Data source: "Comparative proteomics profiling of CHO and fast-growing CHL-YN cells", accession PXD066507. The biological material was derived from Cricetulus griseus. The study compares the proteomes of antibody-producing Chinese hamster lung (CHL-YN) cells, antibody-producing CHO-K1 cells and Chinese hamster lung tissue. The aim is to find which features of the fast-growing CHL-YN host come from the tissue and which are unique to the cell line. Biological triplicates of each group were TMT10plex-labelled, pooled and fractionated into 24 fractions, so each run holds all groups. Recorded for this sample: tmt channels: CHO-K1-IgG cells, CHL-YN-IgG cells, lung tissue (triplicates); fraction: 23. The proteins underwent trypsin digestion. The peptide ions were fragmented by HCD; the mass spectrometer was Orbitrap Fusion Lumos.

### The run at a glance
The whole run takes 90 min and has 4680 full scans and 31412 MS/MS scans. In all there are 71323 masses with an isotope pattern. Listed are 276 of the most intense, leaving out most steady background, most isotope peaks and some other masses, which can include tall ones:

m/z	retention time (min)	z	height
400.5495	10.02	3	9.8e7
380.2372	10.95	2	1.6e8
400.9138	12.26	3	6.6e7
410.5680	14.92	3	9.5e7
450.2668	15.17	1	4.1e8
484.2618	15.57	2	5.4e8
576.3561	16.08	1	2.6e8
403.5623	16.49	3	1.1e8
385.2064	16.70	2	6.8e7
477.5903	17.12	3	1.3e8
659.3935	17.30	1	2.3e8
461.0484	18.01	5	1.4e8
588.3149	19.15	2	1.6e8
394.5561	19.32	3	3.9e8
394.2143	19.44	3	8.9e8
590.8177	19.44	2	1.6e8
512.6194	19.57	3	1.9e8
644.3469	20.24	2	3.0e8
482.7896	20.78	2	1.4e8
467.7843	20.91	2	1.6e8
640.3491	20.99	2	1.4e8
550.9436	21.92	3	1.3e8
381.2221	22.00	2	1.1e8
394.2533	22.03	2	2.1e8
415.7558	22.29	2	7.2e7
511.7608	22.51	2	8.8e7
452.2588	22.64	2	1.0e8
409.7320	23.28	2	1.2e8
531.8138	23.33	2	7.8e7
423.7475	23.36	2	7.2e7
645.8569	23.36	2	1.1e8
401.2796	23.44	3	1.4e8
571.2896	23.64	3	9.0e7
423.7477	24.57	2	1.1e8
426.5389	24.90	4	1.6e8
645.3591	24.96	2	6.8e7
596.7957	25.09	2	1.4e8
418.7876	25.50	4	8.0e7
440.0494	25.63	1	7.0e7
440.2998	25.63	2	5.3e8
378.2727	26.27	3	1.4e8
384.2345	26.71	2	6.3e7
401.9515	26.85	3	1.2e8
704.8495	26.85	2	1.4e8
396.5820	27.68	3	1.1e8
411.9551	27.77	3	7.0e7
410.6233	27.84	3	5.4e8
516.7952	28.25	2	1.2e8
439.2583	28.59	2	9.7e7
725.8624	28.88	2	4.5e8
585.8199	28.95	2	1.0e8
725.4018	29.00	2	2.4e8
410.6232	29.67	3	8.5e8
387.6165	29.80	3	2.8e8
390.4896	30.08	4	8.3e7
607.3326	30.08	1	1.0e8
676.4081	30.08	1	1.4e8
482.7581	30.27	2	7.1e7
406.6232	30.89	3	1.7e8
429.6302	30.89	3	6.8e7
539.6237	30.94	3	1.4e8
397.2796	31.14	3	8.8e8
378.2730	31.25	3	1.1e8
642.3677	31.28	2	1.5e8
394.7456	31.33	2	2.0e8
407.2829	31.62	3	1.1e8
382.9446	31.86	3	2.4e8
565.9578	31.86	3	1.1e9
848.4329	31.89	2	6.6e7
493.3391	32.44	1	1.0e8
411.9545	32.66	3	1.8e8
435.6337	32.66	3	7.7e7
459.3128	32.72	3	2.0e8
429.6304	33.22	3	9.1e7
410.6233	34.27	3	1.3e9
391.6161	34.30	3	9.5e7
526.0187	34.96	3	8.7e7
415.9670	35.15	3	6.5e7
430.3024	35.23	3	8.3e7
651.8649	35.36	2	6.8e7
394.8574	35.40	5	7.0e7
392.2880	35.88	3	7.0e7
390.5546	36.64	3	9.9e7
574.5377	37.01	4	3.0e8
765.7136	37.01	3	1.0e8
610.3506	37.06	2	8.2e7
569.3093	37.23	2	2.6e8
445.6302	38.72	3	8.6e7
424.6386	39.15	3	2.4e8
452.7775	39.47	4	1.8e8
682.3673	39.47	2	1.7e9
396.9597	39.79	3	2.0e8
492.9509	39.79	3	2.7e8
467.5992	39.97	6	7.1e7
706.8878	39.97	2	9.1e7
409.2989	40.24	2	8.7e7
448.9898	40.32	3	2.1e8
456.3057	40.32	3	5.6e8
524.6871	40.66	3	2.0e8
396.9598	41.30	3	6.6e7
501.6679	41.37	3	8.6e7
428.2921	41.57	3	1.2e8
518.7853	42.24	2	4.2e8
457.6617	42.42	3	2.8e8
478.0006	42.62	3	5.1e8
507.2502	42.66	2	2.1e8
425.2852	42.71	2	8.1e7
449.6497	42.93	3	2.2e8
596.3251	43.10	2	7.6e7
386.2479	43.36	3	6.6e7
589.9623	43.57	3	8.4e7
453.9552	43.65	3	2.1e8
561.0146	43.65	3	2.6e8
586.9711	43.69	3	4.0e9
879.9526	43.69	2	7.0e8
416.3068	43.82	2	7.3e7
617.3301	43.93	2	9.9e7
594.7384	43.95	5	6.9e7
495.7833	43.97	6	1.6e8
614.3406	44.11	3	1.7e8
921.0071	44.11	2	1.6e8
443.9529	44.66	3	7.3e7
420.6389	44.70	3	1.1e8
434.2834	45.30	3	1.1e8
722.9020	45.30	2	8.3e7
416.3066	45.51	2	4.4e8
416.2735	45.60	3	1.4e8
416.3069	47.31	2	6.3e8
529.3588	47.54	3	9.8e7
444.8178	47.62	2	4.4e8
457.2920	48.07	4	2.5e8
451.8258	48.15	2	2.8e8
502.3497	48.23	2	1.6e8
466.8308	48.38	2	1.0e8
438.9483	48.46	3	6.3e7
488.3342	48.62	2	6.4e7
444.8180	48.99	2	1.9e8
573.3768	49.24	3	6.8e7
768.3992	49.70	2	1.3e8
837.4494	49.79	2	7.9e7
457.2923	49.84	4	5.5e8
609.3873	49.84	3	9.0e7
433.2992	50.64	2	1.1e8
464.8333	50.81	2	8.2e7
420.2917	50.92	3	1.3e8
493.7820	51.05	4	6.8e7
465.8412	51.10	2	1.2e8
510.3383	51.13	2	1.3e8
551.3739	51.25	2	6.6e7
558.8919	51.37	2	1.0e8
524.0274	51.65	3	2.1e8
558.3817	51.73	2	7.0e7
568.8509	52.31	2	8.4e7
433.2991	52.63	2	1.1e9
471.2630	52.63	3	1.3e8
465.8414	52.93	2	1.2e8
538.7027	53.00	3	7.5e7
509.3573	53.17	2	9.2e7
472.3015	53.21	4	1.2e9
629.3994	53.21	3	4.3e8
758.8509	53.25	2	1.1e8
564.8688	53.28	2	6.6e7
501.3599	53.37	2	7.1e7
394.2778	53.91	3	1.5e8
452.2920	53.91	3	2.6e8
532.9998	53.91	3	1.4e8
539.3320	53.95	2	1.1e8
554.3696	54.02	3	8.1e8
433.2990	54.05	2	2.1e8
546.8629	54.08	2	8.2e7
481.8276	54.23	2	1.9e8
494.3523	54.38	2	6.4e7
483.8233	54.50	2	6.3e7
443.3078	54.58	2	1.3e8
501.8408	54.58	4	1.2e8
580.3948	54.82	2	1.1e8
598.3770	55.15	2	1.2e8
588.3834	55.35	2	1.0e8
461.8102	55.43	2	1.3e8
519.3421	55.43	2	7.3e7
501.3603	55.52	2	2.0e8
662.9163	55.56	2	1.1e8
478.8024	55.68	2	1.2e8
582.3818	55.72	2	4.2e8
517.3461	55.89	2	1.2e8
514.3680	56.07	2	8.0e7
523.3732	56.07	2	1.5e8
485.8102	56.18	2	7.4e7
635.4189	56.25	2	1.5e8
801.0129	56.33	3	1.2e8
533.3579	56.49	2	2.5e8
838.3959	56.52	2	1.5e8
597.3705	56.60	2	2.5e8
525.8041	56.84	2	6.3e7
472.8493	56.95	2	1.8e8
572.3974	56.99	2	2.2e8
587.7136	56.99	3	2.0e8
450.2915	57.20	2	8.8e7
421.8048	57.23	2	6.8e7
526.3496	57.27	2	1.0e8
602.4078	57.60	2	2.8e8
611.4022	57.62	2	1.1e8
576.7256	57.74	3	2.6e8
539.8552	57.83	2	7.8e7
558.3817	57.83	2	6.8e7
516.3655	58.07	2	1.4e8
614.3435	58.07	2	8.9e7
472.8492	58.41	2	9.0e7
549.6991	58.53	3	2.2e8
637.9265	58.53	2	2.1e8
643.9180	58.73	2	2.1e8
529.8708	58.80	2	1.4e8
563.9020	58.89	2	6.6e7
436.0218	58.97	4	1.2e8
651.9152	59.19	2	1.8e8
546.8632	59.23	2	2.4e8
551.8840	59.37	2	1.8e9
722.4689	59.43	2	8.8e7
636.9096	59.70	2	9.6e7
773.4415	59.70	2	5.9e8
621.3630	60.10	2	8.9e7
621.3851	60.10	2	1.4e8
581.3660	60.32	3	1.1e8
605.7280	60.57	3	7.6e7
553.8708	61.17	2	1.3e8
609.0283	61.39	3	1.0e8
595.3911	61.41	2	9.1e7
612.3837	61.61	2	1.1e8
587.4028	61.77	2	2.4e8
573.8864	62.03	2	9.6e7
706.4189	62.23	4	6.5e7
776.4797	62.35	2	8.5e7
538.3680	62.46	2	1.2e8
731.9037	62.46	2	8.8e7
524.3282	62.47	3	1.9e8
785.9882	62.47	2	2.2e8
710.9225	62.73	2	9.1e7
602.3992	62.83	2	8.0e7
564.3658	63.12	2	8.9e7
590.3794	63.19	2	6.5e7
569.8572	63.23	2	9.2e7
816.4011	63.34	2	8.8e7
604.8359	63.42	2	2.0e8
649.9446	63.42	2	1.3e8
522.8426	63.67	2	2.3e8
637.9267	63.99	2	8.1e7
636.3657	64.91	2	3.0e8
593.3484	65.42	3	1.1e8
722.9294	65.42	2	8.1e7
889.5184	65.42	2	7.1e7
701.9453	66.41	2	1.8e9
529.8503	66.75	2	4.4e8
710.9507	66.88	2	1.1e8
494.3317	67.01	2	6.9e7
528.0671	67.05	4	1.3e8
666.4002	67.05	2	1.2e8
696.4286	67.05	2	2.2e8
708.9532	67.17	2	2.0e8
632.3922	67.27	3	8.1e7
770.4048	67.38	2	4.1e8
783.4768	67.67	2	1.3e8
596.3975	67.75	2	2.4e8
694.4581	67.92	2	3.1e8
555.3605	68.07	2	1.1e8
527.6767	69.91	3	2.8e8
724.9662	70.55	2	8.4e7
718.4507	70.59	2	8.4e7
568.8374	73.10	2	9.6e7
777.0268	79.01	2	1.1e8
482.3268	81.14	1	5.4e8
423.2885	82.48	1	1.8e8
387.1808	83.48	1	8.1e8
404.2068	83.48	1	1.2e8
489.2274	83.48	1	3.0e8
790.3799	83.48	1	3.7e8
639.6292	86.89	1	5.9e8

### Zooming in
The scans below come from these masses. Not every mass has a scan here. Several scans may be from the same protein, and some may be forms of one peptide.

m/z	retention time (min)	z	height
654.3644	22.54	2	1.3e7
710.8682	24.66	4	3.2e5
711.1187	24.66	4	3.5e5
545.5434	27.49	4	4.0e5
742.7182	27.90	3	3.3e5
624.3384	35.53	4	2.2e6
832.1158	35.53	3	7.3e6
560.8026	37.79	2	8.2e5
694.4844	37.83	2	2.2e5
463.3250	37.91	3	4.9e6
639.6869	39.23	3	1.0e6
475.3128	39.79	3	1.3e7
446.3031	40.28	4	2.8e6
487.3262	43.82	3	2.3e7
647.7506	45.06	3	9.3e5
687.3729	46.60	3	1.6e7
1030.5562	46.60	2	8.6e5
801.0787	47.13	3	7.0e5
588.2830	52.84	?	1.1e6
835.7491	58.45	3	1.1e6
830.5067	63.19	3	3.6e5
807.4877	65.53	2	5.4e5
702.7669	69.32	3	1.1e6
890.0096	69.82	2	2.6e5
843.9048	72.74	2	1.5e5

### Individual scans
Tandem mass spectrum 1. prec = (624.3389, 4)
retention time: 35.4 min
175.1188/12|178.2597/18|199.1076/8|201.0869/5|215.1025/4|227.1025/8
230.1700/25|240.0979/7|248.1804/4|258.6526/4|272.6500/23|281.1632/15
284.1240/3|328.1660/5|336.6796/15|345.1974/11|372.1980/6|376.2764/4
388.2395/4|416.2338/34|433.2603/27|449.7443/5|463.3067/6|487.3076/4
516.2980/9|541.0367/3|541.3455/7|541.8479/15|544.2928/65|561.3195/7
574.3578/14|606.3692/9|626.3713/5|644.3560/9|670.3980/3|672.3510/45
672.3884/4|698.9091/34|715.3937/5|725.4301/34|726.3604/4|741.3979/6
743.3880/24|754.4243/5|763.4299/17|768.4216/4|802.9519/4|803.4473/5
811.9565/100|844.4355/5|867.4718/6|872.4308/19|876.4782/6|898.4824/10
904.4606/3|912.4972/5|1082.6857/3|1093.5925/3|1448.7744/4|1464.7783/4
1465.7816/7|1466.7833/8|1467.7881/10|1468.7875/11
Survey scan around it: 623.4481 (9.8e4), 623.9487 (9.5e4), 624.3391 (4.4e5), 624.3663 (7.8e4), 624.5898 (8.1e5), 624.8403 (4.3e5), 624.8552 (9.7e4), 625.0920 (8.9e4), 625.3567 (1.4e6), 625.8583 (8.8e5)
Peak assignments:
y1 +R: 175.12
y5: 541.35
y7 +PS: 725.43
y8 +K[TMT6plex]: 1082.69
y8^2+: 541.85
y9^2+ +E: 606.37
y10^2+ +Q: 670.40
y11^2+ +G: 698.91
y12^2+ +E: 763.43
y13^2+ +P: 811.96
y14^2+ +E: 876.48
b1 +[TMT6plex]-D: 345.20
b2 +A: 416.23
b3 +Q: 544.29
b4 +Q: 672.35
b5 +A: 743.39
b6 +E: 872.43
y12-H2O^2+: 754.42
y13-H2O^2+: 802.95
y13-NH3^2+: 803.45
y14-H2O^2+: 867.47
b5-NH3: 726.36
a2: 388.24
a3: 516.30
a4: 644.36
a5: 715.39
a6: 844.44
EP-CO internal: 199.11
AE internal: 201.09
EP internal: 227.10
PEG internal: 284.12
EK[TMT6plex] internal: 487.31
GQEK[TMT6plex] internal: 672.39
PEGQEK[TMT6plex] internal: 898.48
whole tag: 230.17
Best match: [TMT6plex]-DAQQAEPEGQEK[TMT6plex]PSPAVVR
Confidence in the match: 99%
Protein: Protein PRRC2C isoform X2 (Prrc2c, A0A9J7JSD1)

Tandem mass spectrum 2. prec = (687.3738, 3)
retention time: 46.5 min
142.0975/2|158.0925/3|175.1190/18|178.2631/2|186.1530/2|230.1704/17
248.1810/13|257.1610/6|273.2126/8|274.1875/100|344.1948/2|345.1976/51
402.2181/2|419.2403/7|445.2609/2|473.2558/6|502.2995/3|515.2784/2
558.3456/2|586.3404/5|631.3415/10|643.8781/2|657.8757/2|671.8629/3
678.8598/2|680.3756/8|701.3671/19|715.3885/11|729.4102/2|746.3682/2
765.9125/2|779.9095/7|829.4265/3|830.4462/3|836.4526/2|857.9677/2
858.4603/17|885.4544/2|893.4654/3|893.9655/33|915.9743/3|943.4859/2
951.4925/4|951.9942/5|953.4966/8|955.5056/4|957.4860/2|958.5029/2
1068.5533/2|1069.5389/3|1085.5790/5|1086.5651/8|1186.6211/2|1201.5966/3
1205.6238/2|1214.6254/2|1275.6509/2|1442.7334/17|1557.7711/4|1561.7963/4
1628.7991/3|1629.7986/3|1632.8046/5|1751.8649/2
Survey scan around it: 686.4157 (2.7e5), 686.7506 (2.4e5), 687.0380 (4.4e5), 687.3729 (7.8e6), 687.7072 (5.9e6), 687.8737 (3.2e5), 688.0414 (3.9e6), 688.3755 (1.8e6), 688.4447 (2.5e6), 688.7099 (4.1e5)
Peak assignments:
y1 +R: 175.12
y2 +V: 274.19
y4 +LD: 502.30
y5 +E: 631.34
y6 +D: 746.37
y9^2+ +QQK[TMT6plex]: 680.38
y13^2+: 858.46
b1 +[TMT6plex]-N[Deamidated]: 345.20
b2 +G: 402.22
b3 +A: 473.26
b4 +L: 586.34
b5 +D: 701.37
b6 +Q: 829.43
b7 +Q: 957.49
b8^2+ +K[TMT6plex]: 657.88
b9^2+ +D: 715.39
b10^2+ +E: 779.91
b11^2+ +L: 836.45
b12^2+ +D: 893.97
y1-NH3: 158.09
y2-NH3: 257.16
y9-NH3^2+: 671.86
b12-NH3^2+: 885.45
a3: 445.26
a4: 558.35
DQQK[TMT6plex] internal: 729.41
whole tag: 230.17
Best match: [TMT6plex]-N[Deamidated]GALDQQK[TMT6plex]DELDVR
Confidence in the match: 99%
Protein: Nucleoprotein TPR (Tpr, A0A8C2MUJ2)

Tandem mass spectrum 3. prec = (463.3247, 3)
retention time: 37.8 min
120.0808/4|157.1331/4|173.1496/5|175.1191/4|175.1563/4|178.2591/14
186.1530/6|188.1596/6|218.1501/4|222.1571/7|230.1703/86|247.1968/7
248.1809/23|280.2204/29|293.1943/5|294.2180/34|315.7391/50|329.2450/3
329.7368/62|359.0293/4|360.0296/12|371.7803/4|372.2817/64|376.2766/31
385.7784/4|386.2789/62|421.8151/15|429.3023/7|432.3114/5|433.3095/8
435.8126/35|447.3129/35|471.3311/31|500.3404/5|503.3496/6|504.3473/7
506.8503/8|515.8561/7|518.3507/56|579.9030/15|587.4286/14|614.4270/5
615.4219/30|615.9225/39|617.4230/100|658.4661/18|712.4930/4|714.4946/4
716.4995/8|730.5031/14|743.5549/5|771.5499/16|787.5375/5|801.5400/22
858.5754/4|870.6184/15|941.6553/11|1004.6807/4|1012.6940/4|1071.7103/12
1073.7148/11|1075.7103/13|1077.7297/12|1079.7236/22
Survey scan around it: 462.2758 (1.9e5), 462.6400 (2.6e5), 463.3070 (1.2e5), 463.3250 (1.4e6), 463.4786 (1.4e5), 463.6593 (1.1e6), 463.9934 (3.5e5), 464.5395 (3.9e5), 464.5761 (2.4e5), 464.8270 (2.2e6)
Peak assignments:
y1 +K[TMT6plex]: 376.28
y2 +A: 447.31
y3 +A: 518.35
y4 +V: 617.42
y5 +I: 730.50
y6 +A: 801.54
b1 +[TMT6plex]-K[TMT6plex]: 587.43
b1^2+: 294.22
b2 +A: 658.47
b2^2+: 329.74
b3 +I: 771.55
b3^2+: 386.28
b4 +V: 870.62
b4^2+: 435.81
b5 +A: 941.66
b5^2+: 471.33
b6 +A: 1012.69
b6^2+: 506.85
y2-H2O: 429.30
y3-H2O: 500.34
a3: 743.55
whole tag: 230.17
Best match: [TMT6plex]-K[TMT6plex]AIVAAK[TMT6plex]
Confidence in the match: 99%
Protein: Nucleoprotein TPR (Tpr, A0A8C2MUJ2)

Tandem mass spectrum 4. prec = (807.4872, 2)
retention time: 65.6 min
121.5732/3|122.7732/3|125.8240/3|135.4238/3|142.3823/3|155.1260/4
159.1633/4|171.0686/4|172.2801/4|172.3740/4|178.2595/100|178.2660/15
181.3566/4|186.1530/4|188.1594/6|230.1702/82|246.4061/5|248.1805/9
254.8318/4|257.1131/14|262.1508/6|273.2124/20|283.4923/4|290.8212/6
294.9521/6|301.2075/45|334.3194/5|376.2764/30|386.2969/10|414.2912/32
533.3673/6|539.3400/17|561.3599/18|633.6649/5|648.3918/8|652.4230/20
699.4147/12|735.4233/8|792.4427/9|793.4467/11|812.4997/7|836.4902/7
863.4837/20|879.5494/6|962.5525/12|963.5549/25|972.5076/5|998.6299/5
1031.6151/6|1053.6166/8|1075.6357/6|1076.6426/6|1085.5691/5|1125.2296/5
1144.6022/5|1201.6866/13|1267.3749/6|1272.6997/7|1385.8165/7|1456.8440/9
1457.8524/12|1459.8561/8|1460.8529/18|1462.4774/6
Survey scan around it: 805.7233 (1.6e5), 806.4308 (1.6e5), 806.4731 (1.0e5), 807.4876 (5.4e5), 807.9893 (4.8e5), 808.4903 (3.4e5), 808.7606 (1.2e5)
Peak assignments:
y1 +K[TMT6plex]: 376.28
y2 +Y: 539.34
y3 +L: 652.42
y6 +GAV: 879.55
y8 +SS: 1053.62
b1 +[TMT6plex]-A: 301.21
b2 +L: 414.29
b3 +F: 561.36
b4 +S: 648.39
b5 +S: 735.42
b6 +G: 792.44
b7 +A: 863.48
b8 +V: 962.55
b9 +L: 1075.64
a1: 273.21
a2: 386.30
a3: 533.37
whole tag: 230.17
b9 13C: 1076.64
Best match: [TMT6plex]-ALFSSGAVLYK[TMT6plex]
Confidence in the match: 99%
Protein: Squalene monooxygenase (Sqle, A0A8C2LVW3)

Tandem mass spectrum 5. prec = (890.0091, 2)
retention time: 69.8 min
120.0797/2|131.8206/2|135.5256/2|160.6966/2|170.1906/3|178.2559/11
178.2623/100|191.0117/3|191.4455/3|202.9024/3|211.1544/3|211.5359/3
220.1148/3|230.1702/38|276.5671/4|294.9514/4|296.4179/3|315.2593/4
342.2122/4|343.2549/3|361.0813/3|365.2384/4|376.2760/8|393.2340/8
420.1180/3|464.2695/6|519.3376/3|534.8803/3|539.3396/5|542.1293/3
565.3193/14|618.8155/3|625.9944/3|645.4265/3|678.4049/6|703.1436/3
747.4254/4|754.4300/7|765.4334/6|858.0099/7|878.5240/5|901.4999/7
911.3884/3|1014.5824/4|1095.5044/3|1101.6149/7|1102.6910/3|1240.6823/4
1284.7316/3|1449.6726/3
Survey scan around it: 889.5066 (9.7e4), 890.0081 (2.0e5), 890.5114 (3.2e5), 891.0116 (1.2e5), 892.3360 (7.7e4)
Peak assignments:
y1 +K[TMT6plex]: 376.28
y2 +Y: 539.34
y4 +NT: 754.43
y5 +F: 901.50
y6 +L: 1014.58
y7 +S: 1101.61
b1 +[TMT6plex]-Y: 393.23
b2 +A: 464.27
b3 +T: 565.32
b4 +L: 678.40
b5 +S: 765.43
b6 +L: 878.52
b9 +FNT: 1240.68
b5-H2O: 747.43
a1: 365.24
imm F: 120.08
whole tag: 230.17
Best match: [TMT6plex]-YATLSLFNTYK[TMT6plex]
Confidence in the match: 99%
Protein: Protein PRRC2C isoform X2 (Prrc2c, A0A9J7JSD1)

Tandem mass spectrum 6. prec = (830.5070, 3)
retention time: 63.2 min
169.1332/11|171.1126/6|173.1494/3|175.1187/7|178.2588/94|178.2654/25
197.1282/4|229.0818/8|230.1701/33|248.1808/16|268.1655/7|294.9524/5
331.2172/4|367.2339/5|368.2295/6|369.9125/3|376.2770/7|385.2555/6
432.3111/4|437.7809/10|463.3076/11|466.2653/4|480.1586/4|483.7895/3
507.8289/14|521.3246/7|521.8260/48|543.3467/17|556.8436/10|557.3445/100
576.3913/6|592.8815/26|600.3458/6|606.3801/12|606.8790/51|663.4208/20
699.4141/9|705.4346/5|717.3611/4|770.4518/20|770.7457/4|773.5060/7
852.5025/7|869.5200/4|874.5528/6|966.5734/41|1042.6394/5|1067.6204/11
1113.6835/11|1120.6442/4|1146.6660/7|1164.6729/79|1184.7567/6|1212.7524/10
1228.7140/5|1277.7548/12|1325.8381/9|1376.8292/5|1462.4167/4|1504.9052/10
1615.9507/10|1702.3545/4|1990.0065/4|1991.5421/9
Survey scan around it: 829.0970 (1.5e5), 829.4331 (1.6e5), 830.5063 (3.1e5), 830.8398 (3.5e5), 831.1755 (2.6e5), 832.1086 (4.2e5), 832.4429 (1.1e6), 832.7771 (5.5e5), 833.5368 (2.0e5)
Peak assignments:
y1 +R: 175.12
y3 +PI: 385.26
y5 +SQ: 600.35
y6 +V: 699.41
y7 +A: 770.45
y8 +V: 869.52
y9 +P: 966.57
y9^2+: 483.79
y10 +T: 1067.62
y11 +P: 1164.67
y12 +L: 1277.75
y13 +V: 1376.83
y16 +PAA: 1615.95
b2 +[TMT6plex]-WK[TMT6plex]: 773.51
b3 +T: 874.55
b3^2+: 437.78
b5 +PA: 1042.64
b5^2+: 521.83
b6 +A: 1113.68
b6^2+: 557.34
b7 +V: 1212.75
b7^2+: 606.88
b8 +L: 1325.84
b8^2+: 663.42
y3-NH3: 368.23
y11-H2O: 1146.67
a7: 1184.76
PV-CO internal: 169.13
AV internal: 171.11
PV internal: 197.13
PVA internal: 268.17
PVAV internal: 367.23
PTPVA internal: 466.27
whole tag: 230.17
Best match: [TMT6plex]-WK[TMT6plex]TPAAVLPTPVAVSQPIR
Confidence in the match: 99%
Protein: Afadin (Afdn, A0A8C2LYR5)

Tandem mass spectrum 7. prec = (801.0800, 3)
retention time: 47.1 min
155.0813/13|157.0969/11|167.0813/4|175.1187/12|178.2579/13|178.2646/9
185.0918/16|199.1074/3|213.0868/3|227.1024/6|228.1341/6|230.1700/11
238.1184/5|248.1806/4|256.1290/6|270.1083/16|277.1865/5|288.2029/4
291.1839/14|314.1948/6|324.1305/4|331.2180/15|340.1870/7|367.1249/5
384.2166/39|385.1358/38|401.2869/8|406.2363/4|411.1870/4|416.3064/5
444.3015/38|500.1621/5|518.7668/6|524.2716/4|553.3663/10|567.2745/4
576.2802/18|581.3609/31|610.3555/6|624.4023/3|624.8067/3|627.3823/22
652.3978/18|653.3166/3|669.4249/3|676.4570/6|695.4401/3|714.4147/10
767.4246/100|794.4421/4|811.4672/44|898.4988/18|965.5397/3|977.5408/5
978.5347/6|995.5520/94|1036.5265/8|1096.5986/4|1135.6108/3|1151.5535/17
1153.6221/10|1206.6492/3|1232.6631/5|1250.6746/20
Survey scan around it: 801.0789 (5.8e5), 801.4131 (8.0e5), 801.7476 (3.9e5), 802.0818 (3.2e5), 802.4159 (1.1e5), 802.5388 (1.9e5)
Peak assignments:
y1 +R: 175.12
y2 +I: 288.20
y3 +I: 401.29
y5 +PE: 627.38
y5^2+: 314.19
y6 +S: 714.41
y7 +P: 811.47
y7^2+: 406.24
y8 +S: 898.50
y9 +P: 995.55
y10 +T: 1096.60
y11 +G: 1153.62
y12 +P: 1250.67
b1 +[TMT6plex]-T: 331.22
b2 +L: 444.30
b3 +H: 581.36
b3^2+: 291.18
b4 +A: 652.40
b5 +D: 767.42
b5^2+: 384.22
b8 +PGD: 1036.53
b8^2+: 518.77
b9 +D: 1151.55
b9^2+: 576.28
b10^2+ +P: 624.81
b11^2+ +G: 653.32
y5-NH3: 610.36
y7-NH3: 794.44
y9-H2O: 977.54
y11-H2O: 1135.61
y12-H2O: 1232.66
b9-H2O^2+: 567.27
a2: 416.31
a3: 553.37
a4: 624.40
PG internal: 155.08
PS-CO internal: 157.10
PS-H2O internal: 167.08
PS internal: 185.09
TP internal: 199.11
DP internal: 213.09
PE internal: 227.10
PGT-H2O internal: 238.12
PGT internal: 256.13
DPG internal: 270.11
HAD internal: 324.13
PEI internal: 340.19
DPGD internal: 385.14
PSPE internal: 411.19
PSPEI internal: 524.27
whole tag: 230.17
Best match: [TMT6plex]-TLHADPGDDPGTPSPSPEIIR
Confidence in the match: 99%
Protein: Endoplasmic reticulum transmembrane helix translocase (H671_1g1170, A0A061INW5)

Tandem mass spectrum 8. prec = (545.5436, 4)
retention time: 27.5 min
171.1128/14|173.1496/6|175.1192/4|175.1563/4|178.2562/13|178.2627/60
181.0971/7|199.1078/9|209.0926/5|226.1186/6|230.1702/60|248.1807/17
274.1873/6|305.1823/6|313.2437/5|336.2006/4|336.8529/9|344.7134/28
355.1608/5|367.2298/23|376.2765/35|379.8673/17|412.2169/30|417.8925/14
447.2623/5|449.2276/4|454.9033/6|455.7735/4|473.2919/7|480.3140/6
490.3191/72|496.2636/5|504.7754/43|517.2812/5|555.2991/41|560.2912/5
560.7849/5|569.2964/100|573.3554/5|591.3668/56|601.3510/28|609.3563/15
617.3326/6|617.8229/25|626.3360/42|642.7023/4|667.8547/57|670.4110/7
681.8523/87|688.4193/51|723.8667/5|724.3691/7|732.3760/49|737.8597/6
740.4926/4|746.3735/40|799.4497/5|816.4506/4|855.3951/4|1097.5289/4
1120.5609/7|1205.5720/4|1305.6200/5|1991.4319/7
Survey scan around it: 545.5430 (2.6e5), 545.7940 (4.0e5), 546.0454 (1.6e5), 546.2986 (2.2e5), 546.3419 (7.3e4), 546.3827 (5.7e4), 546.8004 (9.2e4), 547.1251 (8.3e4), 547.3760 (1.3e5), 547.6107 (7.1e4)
Peak assignments:
y1 +K[TMT6plex]: 376.28
y2 +N: 490.32
y3 +T: 591.37
y4 +P: 688.42
y4^2+: 344.71
b1 +[TMT6plex]-H: 367.23
b2 +L: 480.31
b3 +E: 609.36
b3^2+: 305.18
b5^2+ +QR: 447.26
b6^2+ +D: 504.78
b6^3+: 336.85
b7^2+ +E: 569.30
b7^3+: 379.87
b8^2+ +P: 617.82
b8^3+: 412.22
b9^2+ +Q: 681.85
b9^3+: 454.90
b10^2+ +E: 746.37
y2-NH3: 473.29
y3-H2O: 573.36
y4-H2O: 670.41
y4-NH3^2+: 336.20
y5-H2O: 799.45
b6-NH3^2+: 496.26
b7-NH3: 1120.56
b7-H2O^2+: 560.29
b7-NH3^2+: 560.78
b10-NH3^2+: 737.86
PT-CO internal: 171.11
PT-H2O internal: 181.10
PT internal: 199.11
PQ internal: 226.12
EPQ internal: 355.16
whole tag: 230.17
Best match: [TMT6plex]-HLEQRDEPQEPTNK[TMT6plex]
Confidence in the match: 99%
Protein: Nucleoprotein TPR (Tpr, A0A8C2MUJ2)

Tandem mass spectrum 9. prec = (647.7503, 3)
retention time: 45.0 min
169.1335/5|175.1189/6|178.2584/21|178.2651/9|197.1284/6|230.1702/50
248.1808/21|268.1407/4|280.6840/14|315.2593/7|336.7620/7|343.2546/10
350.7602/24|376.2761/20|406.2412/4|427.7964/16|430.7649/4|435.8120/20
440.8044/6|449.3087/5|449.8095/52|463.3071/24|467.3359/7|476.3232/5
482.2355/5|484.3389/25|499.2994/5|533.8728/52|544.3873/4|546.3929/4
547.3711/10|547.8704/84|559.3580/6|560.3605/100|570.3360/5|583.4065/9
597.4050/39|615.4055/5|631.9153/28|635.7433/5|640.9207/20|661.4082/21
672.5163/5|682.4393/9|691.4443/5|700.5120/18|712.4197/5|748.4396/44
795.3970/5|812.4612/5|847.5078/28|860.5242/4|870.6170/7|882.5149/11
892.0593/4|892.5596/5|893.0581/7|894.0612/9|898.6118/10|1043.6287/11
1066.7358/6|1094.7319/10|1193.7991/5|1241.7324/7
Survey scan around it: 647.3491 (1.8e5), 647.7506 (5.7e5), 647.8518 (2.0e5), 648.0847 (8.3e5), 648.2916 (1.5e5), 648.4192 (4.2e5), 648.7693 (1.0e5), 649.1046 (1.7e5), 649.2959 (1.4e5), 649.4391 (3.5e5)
Peak assignments:
y1 +K[TMT6plex]: 376.28
y2 +S: 463.31
y3 +P: 560.36
y3^2+: 280.68
y4 +T: 661.41
y5 +S: 748.44
y6 +V: 847.51
y8 +PV: 1043.63
y10 +PT: 1241.73
b1 +[TMT6plex]-I: 343.25
b2 +K[TMT6plex]: 700.51
b2^2+: 350.76
b4 +PT: 898.61
b4^2+: 449.81
b6 +PV: 1094.73
b6^2+: 547.87
b7 +V: 1193.80
b7^2+: 597.41
b8^2+ +S: 640.92
b9^2+ +T: 691.44
b4-H2O^2+: 440.80
b8-H2O^2+: 631.92
b9-H2O^2+: 682.44
a1: 315.26
a2: 672.52
a4: 870.62
a6: 1066.74
PV-CO internal: 169.13
PV internal: 197.13
whole tag: 230.17
Best match: [TMT6plex]-IK[TMT6plex]PTPVVSTPSK[TMT6plex]
Confidence in the match: 99%
Protein: Nucleoprotein TPR (Tpr, A0A8C2MUJ2)

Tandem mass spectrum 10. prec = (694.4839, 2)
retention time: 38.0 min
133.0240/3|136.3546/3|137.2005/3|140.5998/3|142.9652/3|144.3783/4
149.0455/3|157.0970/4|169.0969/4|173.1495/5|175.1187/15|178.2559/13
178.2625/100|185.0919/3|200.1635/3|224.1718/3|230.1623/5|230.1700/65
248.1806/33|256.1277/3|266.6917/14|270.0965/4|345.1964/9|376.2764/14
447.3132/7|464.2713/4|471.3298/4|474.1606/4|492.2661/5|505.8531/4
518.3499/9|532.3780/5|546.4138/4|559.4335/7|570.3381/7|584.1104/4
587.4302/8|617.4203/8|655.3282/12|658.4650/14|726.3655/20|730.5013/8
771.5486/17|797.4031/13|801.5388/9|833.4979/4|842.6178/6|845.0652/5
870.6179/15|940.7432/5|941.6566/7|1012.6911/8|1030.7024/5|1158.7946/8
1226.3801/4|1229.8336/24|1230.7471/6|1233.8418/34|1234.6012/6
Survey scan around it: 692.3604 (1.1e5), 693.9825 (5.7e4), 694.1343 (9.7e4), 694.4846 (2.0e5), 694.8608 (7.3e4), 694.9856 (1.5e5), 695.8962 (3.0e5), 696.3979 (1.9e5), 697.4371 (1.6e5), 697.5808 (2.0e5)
The same neutral mass as scan 3, in a different charge state and at about the same time. Recurring here: that scan's b5^2+, b6, y1, y2, y3, y4, y5 and y6.
Peak assignments:
y1 +K[TMT6plex]: 376.28
y2 +A: 447.31
y3 +A: 518.35
y4 +V: 617.42
y5 +I: 730.50
y6 +A: 801.54
b1 +[TMT6plex]-K[TMT6plex]: 587.43
b2 +A: 658.47
b3 +I: 771.55
b4 +V: 870.62
b5 +A: 941.66
b5^2+: 471.33
b6 +A: 1012.69
a1: 559.43
a4: 842.62
whole tag: 230.17
Best match: [TMT6plex]-K[TMT6plex]AIVAAK[TMT6plex]
Confidence in the match: 99%
Protein: Nucleoprotein TPR (Tpr, A0A8C2MUJ2)

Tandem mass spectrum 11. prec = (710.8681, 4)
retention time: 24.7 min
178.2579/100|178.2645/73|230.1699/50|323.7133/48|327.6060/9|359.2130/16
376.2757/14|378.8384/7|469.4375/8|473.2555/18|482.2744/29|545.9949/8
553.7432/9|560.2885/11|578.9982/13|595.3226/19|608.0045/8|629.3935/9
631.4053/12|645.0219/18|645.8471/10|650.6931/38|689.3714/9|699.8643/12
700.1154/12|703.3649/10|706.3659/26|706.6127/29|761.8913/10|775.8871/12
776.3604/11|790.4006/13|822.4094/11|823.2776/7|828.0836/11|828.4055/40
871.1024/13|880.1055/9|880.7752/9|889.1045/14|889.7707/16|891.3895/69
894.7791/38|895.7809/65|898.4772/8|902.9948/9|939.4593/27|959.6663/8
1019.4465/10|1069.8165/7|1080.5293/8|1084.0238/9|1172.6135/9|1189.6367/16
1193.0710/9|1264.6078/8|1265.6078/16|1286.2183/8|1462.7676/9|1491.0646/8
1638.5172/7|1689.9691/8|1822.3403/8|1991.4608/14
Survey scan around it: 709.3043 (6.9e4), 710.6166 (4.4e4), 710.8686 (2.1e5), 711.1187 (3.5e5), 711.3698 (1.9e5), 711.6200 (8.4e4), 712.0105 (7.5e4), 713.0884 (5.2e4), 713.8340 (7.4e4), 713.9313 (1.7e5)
Peak assignments:
y1 +K[TMT6plex]: 376.28
y3^2+ +NR: 323.71
y6^2+ +STE: 482.27
y8 +PE: 1189.64
y8^2+: 595.32
y9^2+ +T: 645.85
y11^3+ +SK[TMT6plex]: 579.00
y12^3+ +S: 608.00
y13^3+ +Q: 650.69
y18^3+: 828.08
b1 +[TMT6plex]-E: 359.21
b2 +N: 473.26
b3 +S: 560.29
b5 +SE: 776.36
b6 +D: 891.39
b7 +Q: 1019.45
b10^2+ +SSK[TMT6plex]: 775.89
b13^2+ +TPE: 939.46
y3-NH3: 629.39
y8-NH3: 1172.61
y12-NH3^2+: 902.99
precursor-H2O^4+: 706.37
precursor-NH3^4+: 706.61
whole tag: 230.17
Best match: [TMT6plex]-ENSSEDQSSK[TMT6plex]TPESTENRK[TMT6plex]
Confidence in the match: 99%
Protein: Protein PRRC2C isoform X2 (Prrc2c, A0A9J7JSD1)

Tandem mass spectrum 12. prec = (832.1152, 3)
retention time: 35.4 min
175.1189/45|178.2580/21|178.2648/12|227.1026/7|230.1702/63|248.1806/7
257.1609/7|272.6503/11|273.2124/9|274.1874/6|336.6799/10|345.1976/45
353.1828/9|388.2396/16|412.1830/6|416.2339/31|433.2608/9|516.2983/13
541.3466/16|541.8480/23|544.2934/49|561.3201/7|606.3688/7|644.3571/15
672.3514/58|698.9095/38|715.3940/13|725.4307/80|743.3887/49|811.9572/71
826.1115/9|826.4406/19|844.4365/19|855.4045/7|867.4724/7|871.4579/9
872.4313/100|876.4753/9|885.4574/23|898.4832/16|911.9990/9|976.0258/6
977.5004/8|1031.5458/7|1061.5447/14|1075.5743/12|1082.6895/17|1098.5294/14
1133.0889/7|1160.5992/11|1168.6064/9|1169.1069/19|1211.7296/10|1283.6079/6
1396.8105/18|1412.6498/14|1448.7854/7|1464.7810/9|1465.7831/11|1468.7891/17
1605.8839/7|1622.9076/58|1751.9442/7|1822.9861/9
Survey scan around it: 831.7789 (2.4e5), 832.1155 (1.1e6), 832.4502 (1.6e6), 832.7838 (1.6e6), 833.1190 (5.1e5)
The same neutral mass as scan 1, at another charge and at about the same time. Shared peaks include scan 1's y5, y7, y8, y8^2+, y9^2+, y11^2+, y13^2+ and y14^2+.
Peak assignments:
y1 +R: 175.12
y2 +V: 274.19
y5 +PAV: 541.35
y7 +PS: 725.43
y8 +K[TMT6plex]: 1082.69
y8^2+: 541.85
y9 +E: 1211.73
y9^2+: 606.37
y11 +GQ: 1396.81
y11^2+: 698.91
y13 +PE: 1622.91
y13^2+: 811.96
y14 +E: 1751.94
y14^2+: 876.48
y15 +A: 1822.99
y15^2+: 912.00
y16^2+ +Q: 976.03
y18^2+ +AQ: 1075.57
b1 +[TMT6plex]-D: 345.20
b2 +A: 416.23
b3 +Q: 544.29
b4 +Q: 672.35
b5 +A: 743.39
b6 +E: 872.43
b8 +PE: 1098.53
b10 +GQ: 1283.61
b11 +E: 1412.65
b12^2+ +K[TMT6plex]: 885.46
b14^2+ +PS: 977.50
b16^2+ +PA: 1061.54
y2-NH3: 257.16
y13-NH3: 1605.88
y14-H2O^2+: 867.47
y17-NH3^2+: 1031.55
b6-NH3: 855.40
a2: 388.24
a3: 516.30
a4: 644.36
a5: 715.39
a6: 844.44
precursor-H2O^3+: 826.11
precursor-NH3^3+: 826.44
EP internal: 227.10
PSPA internal: 353.18
PEGQ internal: 412.18
PEGQEK[TMT6plex] internal: 898.48
whole tag: 230.17
Best match: [TMT6plex]-DAQQAEPEGQEK[TMT6plex]PSPAVVR
Confidence in the match: 99%
Protein: Protein PRRC2C isoform X2 (Prrc2c, A0A9J7JSD1)

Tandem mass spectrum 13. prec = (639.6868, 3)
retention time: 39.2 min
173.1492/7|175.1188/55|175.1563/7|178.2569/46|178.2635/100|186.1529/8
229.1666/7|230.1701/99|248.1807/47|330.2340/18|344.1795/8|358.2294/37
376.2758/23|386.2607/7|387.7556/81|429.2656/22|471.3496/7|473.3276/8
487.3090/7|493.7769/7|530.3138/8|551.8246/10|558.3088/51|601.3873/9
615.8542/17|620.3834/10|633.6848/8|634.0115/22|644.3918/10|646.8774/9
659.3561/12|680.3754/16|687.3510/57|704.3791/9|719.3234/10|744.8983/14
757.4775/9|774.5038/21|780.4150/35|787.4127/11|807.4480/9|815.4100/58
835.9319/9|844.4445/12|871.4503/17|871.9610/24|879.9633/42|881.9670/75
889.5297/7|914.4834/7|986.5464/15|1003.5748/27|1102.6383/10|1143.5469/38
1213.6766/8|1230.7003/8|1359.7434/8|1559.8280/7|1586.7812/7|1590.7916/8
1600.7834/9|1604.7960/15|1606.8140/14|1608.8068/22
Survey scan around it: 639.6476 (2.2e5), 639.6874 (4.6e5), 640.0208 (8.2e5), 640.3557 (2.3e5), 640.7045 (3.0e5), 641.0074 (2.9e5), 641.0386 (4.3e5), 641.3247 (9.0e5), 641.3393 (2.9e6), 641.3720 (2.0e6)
Peak assignments:
y1 +R: 175.12
y4 +LK[TMT6plex]E: 774.50
y4^2+: 387.76
y5 +D: 889.53
y6 +N: 1003.57
y7 +V: 1102.64
y7^2+: 551.82
y8 +Q: 1230.70
y8^2+: 615.85
y9 +E: 1359.74
y9^2+: 680.38
y10^2+ +E: 744.90
y11 +A: 1559.83
y11^2+: 780.42
b1 +[TMT6plex]-Q: 358.23
b2 +A: 429.27
b3 +E: 558.31
b4 +E: 687.35
b5 +Q: 815.41
b6 +V: 914.48
b8 +ND: 1143.55
b10^2+ +LK[TMT6plex]: 807.45
y3-NH3: 644.39
y4-NH3: 757.48
y6-NH3: 986.55
y6-NH3^2+: 493.78
y8-NH3: 1213.68
a1: 330.23
a3: 530.31
a4: 659.36
a5: 787.41
precursor-H2O^3+: 633.68
precursor-NH3^3+: 634.01
LK[TMT6plex] internal: 471.35
K[TMT6plex]E internal: 487.31
whole tag: 230.17
Best match: [TMT6plex]-QAEEQVNDLK[TMT6plex]ER
Confidence in the match: 99%
Protein: Nucleoprotein TPR (Tpr, A0A8C2MUJ2)

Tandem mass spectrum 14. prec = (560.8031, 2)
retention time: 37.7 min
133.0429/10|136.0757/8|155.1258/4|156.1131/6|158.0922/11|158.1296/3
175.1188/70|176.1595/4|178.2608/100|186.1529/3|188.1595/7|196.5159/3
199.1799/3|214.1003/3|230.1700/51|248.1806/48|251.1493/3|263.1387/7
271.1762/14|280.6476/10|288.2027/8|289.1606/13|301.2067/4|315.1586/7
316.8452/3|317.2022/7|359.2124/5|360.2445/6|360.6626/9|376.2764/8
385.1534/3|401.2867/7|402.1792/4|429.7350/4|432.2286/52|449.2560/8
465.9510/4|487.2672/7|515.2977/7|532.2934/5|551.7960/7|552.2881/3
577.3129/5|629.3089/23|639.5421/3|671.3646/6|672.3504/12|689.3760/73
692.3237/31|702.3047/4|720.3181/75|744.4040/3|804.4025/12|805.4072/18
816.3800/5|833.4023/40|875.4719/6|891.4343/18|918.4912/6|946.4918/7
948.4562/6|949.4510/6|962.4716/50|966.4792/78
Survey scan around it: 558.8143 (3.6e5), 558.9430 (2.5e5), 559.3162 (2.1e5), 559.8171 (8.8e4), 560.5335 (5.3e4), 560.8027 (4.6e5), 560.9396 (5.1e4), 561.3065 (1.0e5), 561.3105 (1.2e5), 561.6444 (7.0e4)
Peak assignments:
y1 +R: 175.12
y2 +L: 288.20
y3 +L: 401.29
y5 +QC[Carbamidomethyl]: 689.38
y6 +D: 804.40
b1 +[TMT6plex]-S: 317.20
b2 +D: 432.23
b4 +QC[Carbamidomethyl]: 720.32
b5 +L: 833.40
b6 +L: 946.49
y1-NH3: 158.09
y2-NH3: 271.18
y5-NH3: 672.35
b4-H2O: 702.30
b5-NH3: 816.38
a3: 532.29
a4: 692.32
a5: 805.41
a6: 918.49
precursor-H2O^2+: 551.80
precursor-NH3^2+: 552.29
QC[Carbamidomethyl]L internal: 402.18
imm C(cam): 133.04
whole tag: 230.17
Best match: [TMT6plex]-SDQC[Carbamidomethyl]LLR
Confidence in the match: 95%
Protein: PHD and RING finger domain-containing protein 1 (H671_3g9401, A0A061ICT2)

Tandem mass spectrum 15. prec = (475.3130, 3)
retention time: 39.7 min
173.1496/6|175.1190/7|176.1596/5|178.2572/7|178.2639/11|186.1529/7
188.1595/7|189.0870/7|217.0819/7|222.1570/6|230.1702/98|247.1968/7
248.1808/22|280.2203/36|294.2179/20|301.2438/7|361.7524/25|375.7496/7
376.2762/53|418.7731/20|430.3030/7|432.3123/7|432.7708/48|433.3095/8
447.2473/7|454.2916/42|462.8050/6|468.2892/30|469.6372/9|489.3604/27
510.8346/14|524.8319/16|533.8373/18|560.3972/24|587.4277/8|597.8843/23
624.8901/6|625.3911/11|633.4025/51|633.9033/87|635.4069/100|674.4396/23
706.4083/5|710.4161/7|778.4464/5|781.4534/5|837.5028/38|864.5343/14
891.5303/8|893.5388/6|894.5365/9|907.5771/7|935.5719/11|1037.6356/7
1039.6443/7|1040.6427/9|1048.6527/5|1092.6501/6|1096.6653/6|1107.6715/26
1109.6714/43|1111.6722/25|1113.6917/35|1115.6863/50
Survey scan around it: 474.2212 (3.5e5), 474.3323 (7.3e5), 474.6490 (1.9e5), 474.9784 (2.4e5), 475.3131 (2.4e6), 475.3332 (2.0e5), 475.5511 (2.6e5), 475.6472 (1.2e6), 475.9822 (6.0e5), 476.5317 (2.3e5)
Peak assignments: nothing assigned
Best match: unassigned

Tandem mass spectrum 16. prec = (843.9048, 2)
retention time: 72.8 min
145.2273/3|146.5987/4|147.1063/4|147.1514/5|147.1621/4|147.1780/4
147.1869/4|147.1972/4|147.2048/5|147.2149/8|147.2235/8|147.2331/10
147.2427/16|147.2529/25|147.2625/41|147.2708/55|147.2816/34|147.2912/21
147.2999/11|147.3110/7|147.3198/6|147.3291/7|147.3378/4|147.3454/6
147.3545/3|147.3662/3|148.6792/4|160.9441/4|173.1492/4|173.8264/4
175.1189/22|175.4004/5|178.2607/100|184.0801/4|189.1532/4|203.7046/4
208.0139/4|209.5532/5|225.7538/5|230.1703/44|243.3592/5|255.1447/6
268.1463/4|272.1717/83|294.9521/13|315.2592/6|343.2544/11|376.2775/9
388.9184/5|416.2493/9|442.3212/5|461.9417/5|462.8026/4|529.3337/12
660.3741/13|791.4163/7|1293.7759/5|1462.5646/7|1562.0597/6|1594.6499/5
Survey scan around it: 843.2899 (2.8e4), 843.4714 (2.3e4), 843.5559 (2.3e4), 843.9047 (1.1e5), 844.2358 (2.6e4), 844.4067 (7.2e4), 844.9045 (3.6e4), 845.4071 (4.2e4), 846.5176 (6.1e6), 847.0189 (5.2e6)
Peak assignments:
y1 +R: 175.12
y2 +P: 272.17
b1 +[TMT6plex]-W: 416.25
b2 +L: 529.33
b3 +M: 660.37
b4 +M: 791.42
y2-NH3: 255.14
whole tag: 230.17
Best match: [TMT6plex]-WLMMQSYMDPR
Confidence in the match: 99%
Protein: Protein PRRC2C isoform X2 (Prrc2c, A0A9J7JSD1)

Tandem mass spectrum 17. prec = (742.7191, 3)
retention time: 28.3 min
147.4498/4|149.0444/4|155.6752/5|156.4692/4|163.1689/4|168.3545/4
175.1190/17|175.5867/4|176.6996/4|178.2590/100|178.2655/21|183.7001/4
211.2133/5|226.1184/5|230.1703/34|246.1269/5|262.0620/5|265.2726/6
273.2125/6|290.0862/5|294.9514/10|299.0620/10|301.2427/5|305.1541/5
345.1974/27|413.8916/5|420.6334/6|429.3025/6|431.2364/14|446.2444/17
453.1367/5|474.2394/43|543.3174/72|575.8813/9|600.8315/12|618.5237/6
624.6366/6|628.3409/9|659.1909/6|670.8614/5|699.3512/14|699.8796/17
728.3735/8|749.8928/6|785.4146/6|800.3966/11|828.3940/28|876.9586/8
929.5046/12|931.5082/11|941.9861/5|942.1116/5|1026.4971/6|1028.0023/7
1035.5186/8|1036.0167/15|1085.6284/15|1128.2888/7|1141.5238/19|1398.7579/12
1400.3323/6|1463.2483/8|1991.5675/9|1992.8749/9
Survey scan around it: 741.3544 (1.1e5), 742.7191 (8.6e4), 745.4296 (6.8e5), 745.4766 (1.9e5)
Peak assignments:
y1 +R: 175.12
y3 +QQ: 431.24
y6 +APE: 728.37
y7 +K[TMT6plex]: 1085.63
y7^2+: 543.32
y8^2+ +N[Deamidated]: 600.83
y10 +PT: 1398.76
y10^2+: 699.88
y13^2+ +PQE: 876.96
b1 +[TMT6plex]-D: 345.20
b2 +E: 474.24
b4 +PQ: 699.35
b5 +E: 828.39
b7 +PT: 1026.50
b8 +N[Deamidated]: 1141.52
b9^2+ +K[TMT6plex]: 749.89
b10^2+ +A: 785.41
a2: 446.24
a5: 800.40
PQ internal: 226.12
K[TMT6plex]A internal: 429.30
whole tag: 230.17
Best match: [TMT6plex]-DEPQEPTN[Deamidated]K[TMT6plex]APEQQR
Confidence in the match: 99%
Protein: Nucleoprotein TPR (Tpr, A0A8C2MUJ2)

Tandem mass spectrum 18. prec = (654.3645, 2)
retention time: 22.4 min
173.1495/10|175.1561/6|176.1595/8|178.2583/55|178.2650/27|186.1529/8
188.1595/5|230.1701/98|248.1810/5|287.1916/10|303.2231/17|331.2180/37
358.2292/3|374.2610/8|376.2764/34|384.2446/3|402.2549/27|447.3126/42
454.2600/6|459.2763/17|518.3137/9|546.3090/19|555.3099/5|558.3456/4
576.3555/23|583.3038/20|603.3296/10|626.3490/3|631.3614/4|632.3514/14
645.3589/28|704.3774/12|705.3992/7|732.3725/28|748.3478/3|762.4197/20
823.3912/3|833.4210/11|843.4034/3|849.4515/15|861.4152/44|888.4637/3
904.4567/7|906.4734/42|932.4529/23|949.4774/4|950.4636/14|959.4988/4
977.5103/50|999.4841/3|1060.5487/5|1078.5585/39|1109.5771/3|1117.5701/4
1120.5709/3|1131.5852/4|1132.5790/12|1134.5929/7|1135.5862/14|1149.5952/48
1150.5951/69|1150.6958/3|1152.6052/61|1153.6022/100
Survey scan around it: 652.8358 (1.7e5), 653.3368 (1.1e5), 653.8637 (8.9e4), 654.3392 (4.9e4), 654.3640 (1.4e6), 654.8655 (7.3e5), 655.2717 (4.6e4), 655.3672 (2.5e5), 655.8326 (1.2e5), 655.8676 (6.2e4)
Peak assignments:
y1 +K[TMT6plex]: 376.28
y2 +A: 447.31
y3 +E: 576.36
y4 +E: 705.40
y5 +G: 762.42
y6 +S: 849.45
y7 +G: 906.47
y8 +A: 977.51
b1 +[TMT6plex]-T: 331.22
b2 +A: 402.25
b3 +G: 459.28
b4 +S: 546.31
b5 +G: 603.33
b6 +E: 732.37
b7 +E: 861.42
b8 +A: 932.45
y3-H2O: 558.35
y7-H2O: 888.46
y8-H2O: 959.50
b2-H2O: 384.24
b7-H2O: 843.40
a1: 303.22
a2: 374.26
a4: 518.31
a6: 704.38
a7: 833.42
a8: 904.46
precursor-H2O^2+: 645.36
whole tag: 230.17
Best match: [TMT6plex]-TAGSGEEAK[TMT6plex]
Confidence in the match: 99%
Protein: PDZ and LIM domain 1 (elfin) (Pdlim1, G3HXY1)

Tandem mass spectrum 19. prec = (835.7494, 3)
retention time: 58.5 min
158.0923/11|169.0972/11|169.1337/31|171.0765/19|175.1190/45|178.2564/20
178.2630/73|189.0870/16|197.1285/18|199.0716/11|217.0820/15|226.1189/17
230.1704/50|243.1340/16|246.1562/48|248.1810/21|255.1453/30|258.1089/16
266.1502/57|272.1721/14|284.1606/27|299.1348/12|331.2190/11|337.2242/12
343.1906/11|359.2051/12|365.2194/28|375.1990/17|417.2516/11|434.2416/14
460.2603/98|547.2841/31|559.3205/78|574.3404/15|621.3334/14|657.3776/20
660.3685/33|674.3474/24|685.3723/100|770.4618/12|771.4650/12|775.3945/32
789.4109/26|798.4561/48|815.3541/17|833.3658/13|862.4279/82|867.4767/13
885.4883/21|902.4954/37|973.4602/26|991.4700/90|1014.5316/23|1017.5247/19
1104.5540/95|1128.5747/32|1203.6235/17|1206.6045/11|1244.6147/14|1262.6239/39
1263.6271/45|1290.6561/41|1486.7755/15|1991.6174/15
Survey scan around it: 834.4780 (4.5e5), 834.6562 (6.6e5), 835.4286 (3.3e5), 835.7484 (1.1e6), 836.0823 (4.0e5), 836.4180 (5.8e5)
Peak assignments:
y1 +R: 175.12
y2 +A: 246.16
y3 +E: 375.20
y5 +AI: 559.32
y6 +D: 674.35
y7 +T: 775.39
y8 +S: 862.43
y9 +E: 991.47
y10 +I: 1104.55
y11 +V: 1203.62
y12 +S: 1290.66
y14 +PV: 1486.78
y1-NH3: 158.09
y9-H2O: 973.46
b3-H2O: 258.11
b9-H2O: 833.37
PAP internal: 266.15
PVS internal: 284.16
PAPV internal: 365.22
Best match: SSTSQTASTPAPVSVIESTDAIEAR
Confidence in the match: 98%
Protein: Nucleoprotein TPR (Tpr, A0A8C2MUJ2)

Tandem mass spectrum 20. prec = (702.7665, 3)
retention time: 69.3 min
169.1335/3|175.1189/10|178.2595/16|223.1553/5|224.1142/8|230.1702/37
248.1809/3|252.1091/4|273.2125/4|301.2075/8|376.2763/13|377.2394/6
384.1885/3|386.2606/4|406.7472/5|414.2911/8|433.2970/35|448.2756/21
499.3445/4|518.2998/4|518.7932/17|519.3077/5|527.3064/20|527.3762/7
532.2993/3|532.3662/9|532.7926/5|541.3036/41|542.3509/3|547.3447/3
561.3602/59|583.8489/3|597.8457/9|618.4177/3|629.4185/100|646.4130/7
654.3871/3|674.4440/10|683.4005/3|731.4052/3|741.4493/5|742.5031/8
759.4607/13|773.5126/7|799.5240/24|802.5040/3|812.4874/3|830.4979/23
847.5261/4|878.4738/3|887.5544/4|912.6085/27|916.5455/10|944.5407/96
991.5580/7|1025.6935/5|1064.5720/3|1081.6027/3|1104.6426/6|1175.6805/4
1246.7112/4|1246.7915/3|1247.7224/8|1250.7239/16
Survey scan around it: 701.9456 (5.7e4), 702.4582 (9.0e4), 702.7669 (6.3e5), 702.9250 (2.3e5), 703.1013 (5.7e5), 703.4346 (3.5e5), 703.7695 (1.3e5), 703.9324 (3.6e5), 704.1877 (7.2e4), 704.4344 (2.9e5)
Peak assignments:
y1 +K[TMT6plex]: 376.28
y2 +G: 433.30
y3 +V: 532.37
y4 +P: 629.42
y5 +L: 742.50
y6 +G: 799.52
y7 +L: 912.61
y8 +I: 1025.69
b1 +[TMT6plex]-F: 377.24
b2 +A: 448.28
b3 +L: 561.36
b5 +PT: 759.46
b6 +A: 830.50
b7 +N: 944.54
b8 +H: 1081.60
b8^2+: 541.30
b9^2+ +I: 597.85
b10^2+ +L: 654.39
b5-H2O: 741.45
b6-H2O: 812.49
b8-NH3: 1064.57
b8-H2O^2+: 532.30
b8-NH3^2+: 532.79
a6: 802.50
a7: 916.55
NH-CO internal: 224.11
NH internal: 252.11
PTAN internal: 384.19
whole tag: 230.17
Best match: [TMT6plex]-FALPTANHILGLPVGK[TMT6plex]
Confidence in the match: 99%
Protein: NADH-cytochrome b5 reductase (LOC100752211, G3H3L4)

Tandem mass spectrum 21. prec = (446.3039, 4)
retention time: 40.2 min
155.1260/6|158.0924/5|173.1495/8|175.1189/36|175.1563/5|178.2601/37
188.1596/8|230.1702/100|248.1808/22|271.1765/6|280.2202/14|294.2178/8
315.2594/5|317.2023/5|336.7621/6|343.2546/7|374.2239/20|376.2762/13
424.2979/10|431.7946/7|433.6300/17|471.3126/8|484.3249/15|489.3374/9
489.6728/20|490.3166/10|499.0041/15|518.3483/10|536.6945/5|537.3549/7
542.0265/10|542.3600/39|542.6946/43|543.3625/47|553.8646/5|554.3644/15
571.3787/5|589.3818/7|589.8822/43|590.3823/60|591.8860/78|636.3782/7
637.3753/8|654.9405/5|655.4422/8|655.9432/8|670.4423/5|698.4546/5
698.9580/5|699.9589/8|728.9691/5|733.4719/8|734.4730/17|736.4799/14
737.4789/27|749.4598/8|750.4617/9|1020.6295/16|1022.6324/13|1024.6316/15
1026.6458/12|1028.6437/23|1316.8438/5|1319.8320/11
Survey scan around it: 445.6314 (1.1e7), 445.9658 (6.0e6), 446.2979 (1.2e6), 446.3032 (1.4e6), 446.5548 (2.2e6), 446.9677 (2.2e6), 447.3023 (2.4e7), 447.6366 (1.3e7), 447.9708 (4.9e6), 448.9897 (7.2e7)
Peak assignments:
y1 +R: 175.12
y4 +PVL: 484.32
y9^3+: 489.34
b1 +[TMT6plex]-S: 317.20
b2 +G: 374.22
b5^2+ +PIK[TMT6plex]: 471.31
b6^3+ +K[TMT6plex]: 433.63
b8^3+ +PV: 499.00
b9^3+ +L: 536.69
y1-NH3: 158.09
y2-NH3: 271.18
whole tag: 230.17
Best match: [TMT6plex]-SGPIK[TMT6plex]K[TMT6plex]PVLR
Confidence in the match: 90%
Protein: Protein PRRC2C isoform X2 (Prrc2c, A0A9J7JSD1)

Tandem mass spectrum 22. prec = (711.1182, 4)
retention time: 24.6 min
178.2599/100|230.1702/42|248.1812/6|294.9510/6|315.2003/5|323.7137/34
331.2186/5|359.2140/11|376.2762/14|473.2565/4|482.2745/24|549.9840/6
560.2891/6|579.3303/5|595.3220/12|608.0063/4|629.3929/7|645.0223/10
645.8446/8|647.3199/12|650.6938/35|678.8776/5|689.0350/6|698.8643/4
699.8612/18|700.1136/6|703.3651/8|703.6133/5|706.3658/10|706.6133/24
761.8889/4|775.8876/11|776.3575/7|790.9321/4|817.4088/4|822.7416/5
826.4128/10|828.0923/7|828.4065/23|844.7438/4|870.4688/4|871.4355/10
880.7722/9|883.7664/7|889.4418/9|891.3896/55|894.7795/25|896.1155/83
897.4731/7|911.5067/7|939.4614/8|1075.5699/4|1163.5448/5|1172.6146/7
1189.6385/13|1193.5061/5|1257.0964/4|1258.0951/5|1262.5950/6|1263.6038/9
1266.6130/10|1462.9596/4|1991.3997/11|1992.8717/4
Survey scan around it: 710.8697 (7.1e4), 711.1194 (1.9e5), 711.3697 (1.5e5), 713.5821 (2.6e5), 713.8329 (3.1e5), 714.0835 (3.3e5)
Peak assignments:
y1 +K[TMT6plex]: 376.28
y3^2+ +NR: 323.71
y6^2+ +STE: 482.27
y8 +PE: 1189.64
y8^2+: 595.32
y9^2+ +T: 645.84
y10^3+ +K[TMT6plex]: 549.98
y12^2+ +SS: 911.51
y12^3+: 608.01
y13^3+ +Q: 650.69
y14^3+ +D: 689.04
y18^3+: 828.09
b1 +[TMT6plex]-E: 359.21
b2 +N: 473.26
b3 +S: 560.29
b4 +S: 647.32
b5 +E: 776.36
b6 +D: 891.39
b9 +QSS: 1193.51
b10^2+ +K[TMT6plex]: 775.89
b11^2+ +T: 826.41
b13^2+ +PE: 939.46
y3-NH3: 629.39
y3-NH3^2+: 315.20
y8-NH3: 1172.61
b11-H2O^2+: 817.41
a1: 331.22
precursor-H2O^4+: 706.37
precursor-NH3^4+: 706.61
whole tag: 230.17
Best match: [TMT6plex]-ENSSEDQSSK[TMT6plex]TPESTENRK[TMT6plex] picked at isotope +1
Confidence in the match: 99%
Protein: Protein PRRC2C isoform X2 (Prrc2c, A0A9J7JSD1)

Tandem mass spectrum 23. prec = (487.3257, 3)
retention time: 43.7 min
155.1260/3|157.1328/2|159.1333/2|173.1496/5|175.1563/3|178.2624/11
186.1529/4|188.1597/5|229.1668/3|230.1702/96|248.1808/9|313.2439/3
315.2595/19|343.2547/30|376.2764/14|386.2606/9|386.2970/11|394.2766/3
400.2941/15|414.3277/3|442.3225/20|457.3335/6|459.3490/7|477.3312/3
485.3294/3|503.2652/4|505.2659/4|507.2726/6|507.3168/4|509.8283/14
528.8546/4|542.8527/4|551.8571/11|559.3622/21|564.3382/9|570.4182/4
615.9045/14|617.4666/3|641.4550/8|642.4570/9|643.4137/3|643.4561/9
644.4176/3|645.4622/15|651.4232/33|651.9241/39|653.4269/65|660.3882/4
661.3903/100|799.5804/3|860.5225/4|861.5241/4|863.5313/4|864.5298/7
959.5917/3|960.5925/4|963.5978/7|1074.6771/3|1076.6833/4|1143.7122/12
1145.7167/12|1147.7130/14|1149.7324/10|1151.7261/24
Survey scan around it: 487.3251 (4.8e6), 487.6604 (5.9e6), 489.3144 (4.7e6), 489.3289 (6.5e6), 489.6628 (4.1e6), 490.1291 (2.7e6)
Peak assignments:
y1 +K[TMT6plex]: 376.28
y2 +M: 507.32
y3 +G: 564.34
y4 +P: 661.39
y5^2+ +K[TMT6plex]: 509.83
y6^2+ +V: 559.36
b1 +[TMT6plex]-I: 343.25
b2 +V: 442.32
b3 +K[TMT6plex]: 799.58
b3^2+: 400.29
b5^2+ +PG: 477.33
b6^2+ +M: 542.85
a1: 315.26
a2: 414.33
whole tag: 230.17
Best match: [TMT6plex]-IVK[TMT6plex]PGMK[TMT6plex]
Confidence in the match: 99%
Protein: Nucleoprotein TPR (Tpr, A0A8C2MUJ2)

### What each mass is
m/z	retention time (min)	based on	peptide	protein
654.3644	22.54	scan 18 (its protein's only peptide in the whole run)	[TMT6plex]-TAGSGEEAK[TMT6plex]	Pdlim1 (rests on one peptide)
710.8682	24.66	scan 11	[TMT6plex]-ENSSEDQSSK[TMT6plex]TPESTENRK[TMT6plex]	Prrc2c
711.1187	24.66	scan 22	[TMT6plex]-ENSSEDQSSK[TMT6plex]TPESTENRK[TMT6plex] picked at isotope +1	Prrc2c
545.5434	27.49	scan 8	[TMT6plex]-HLEQRDEPQEPTNK[TMT6plex]	Tpr
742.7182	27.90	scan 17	[TMT6plex]-DEPQEPTN[Deamidated]K[TMT6plex]APEQQR	Tpr
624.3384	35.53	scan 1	[TMT6plex]-DAQQAEPEGQEK[TMT6plex]PSPAVVR	Prrc2c
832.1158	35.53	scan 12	[TMT6plex]-DAQQAEPEGQEK[TMT6plex]PSPAVVR	Prrc2c
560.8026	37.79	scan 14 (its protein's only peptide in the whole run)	[TMT6plex]-SDQC[Carbamidomethyl]LLR	PHD and RING finger domain-containing protein 1 (A0A061ICT2) (rests on one peptide)
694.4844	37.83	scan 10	[TMT6plex]-K[TMT6plex]AIVAAK[TMT6plex]	Tpr
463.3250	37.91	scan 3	[TMT6plex]-K[TMT6plex]AIVAAK[TMT6plex]	Tpr
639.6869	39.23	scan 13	[TMT6plex]-QAEEQVNDLK[TMT6plex]ER	Tpr
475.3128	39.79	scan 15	not assigned	-
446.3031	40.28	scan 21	[TMT6plex]-SGPIK[TMT6plex]K[TMT6plex]PVLR	Prrc2c
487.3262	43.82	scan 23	[TMT6plex]-IVK[TMT6plex]PGMK[TMT6plex]	Tpr
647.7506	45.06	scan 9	[TMT6plex]-IK[TMT6plex]PTPVVSTPSK[TMT6plex]	Tpr
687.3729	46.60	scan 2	[TMT6plex]-N[Deamidated]GALDQQK[TMT6plex]DELDVR	Tpr
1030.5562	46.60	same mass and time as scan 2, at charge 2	[TMT6plex]-N[Deamidated]GALDQQK[TMT6plex]DELDVR	Tpr
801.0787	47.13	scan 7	[TMT6plex]-TLHADPGDDPGTPSPSPEIIR	Endoplasmic reticulum transmembrane helix translocase (A0A061INW5)
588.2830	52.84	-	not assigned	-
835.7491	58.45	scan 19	SSTSQTASTPAPVSVIESTDAIEAR	Tpr
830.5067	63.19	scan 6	[TMT6plex]-WK[TMT6plex]TPAAVLPTPVAVSQPIR	Afdn
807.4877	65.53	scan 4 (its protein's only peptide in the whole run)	[TMT6plex]-ALFSSGAVLYK[TMT6plex]	Sqle (rests on one peptide)
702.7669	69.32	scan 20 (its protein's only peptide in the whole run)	[TMT6plex]-FALPTANHILGLPVGK[TMT6plex]	NADH-cytochrome b5 reductase (G3H3L4) (rests on one peptide)
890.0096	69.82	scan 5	[TMT6plex]-YATLSLFNTYK[TMT6plex]	Prrc2c
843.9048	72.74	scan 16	[TMT6plex]-WLMMQSYMDPR	Prrc2c

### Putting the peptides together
- Scans 1, 5, 11, 12, 16, 21 and 22: 5 peptides of Protein PRRC2C isoform X2 (Prrc2c, A0A9J7JSD1). These scans cover residues 17-27, 348-366, 725-735, 1000-1009 and 2100-2118 of its 2870 residues.
- Scans 2, 3, 8, 9, 10, 13, 17, 19 and 23: 8 peptides of Nucleoprotein TPR (Tpr, A0A8C2MUJ2). These scans cover residues 458-464, 715-739, 1013-1024, 1625-1631, 1655-1668, 1694-1713 and 1739-1750 of its 2431 residues.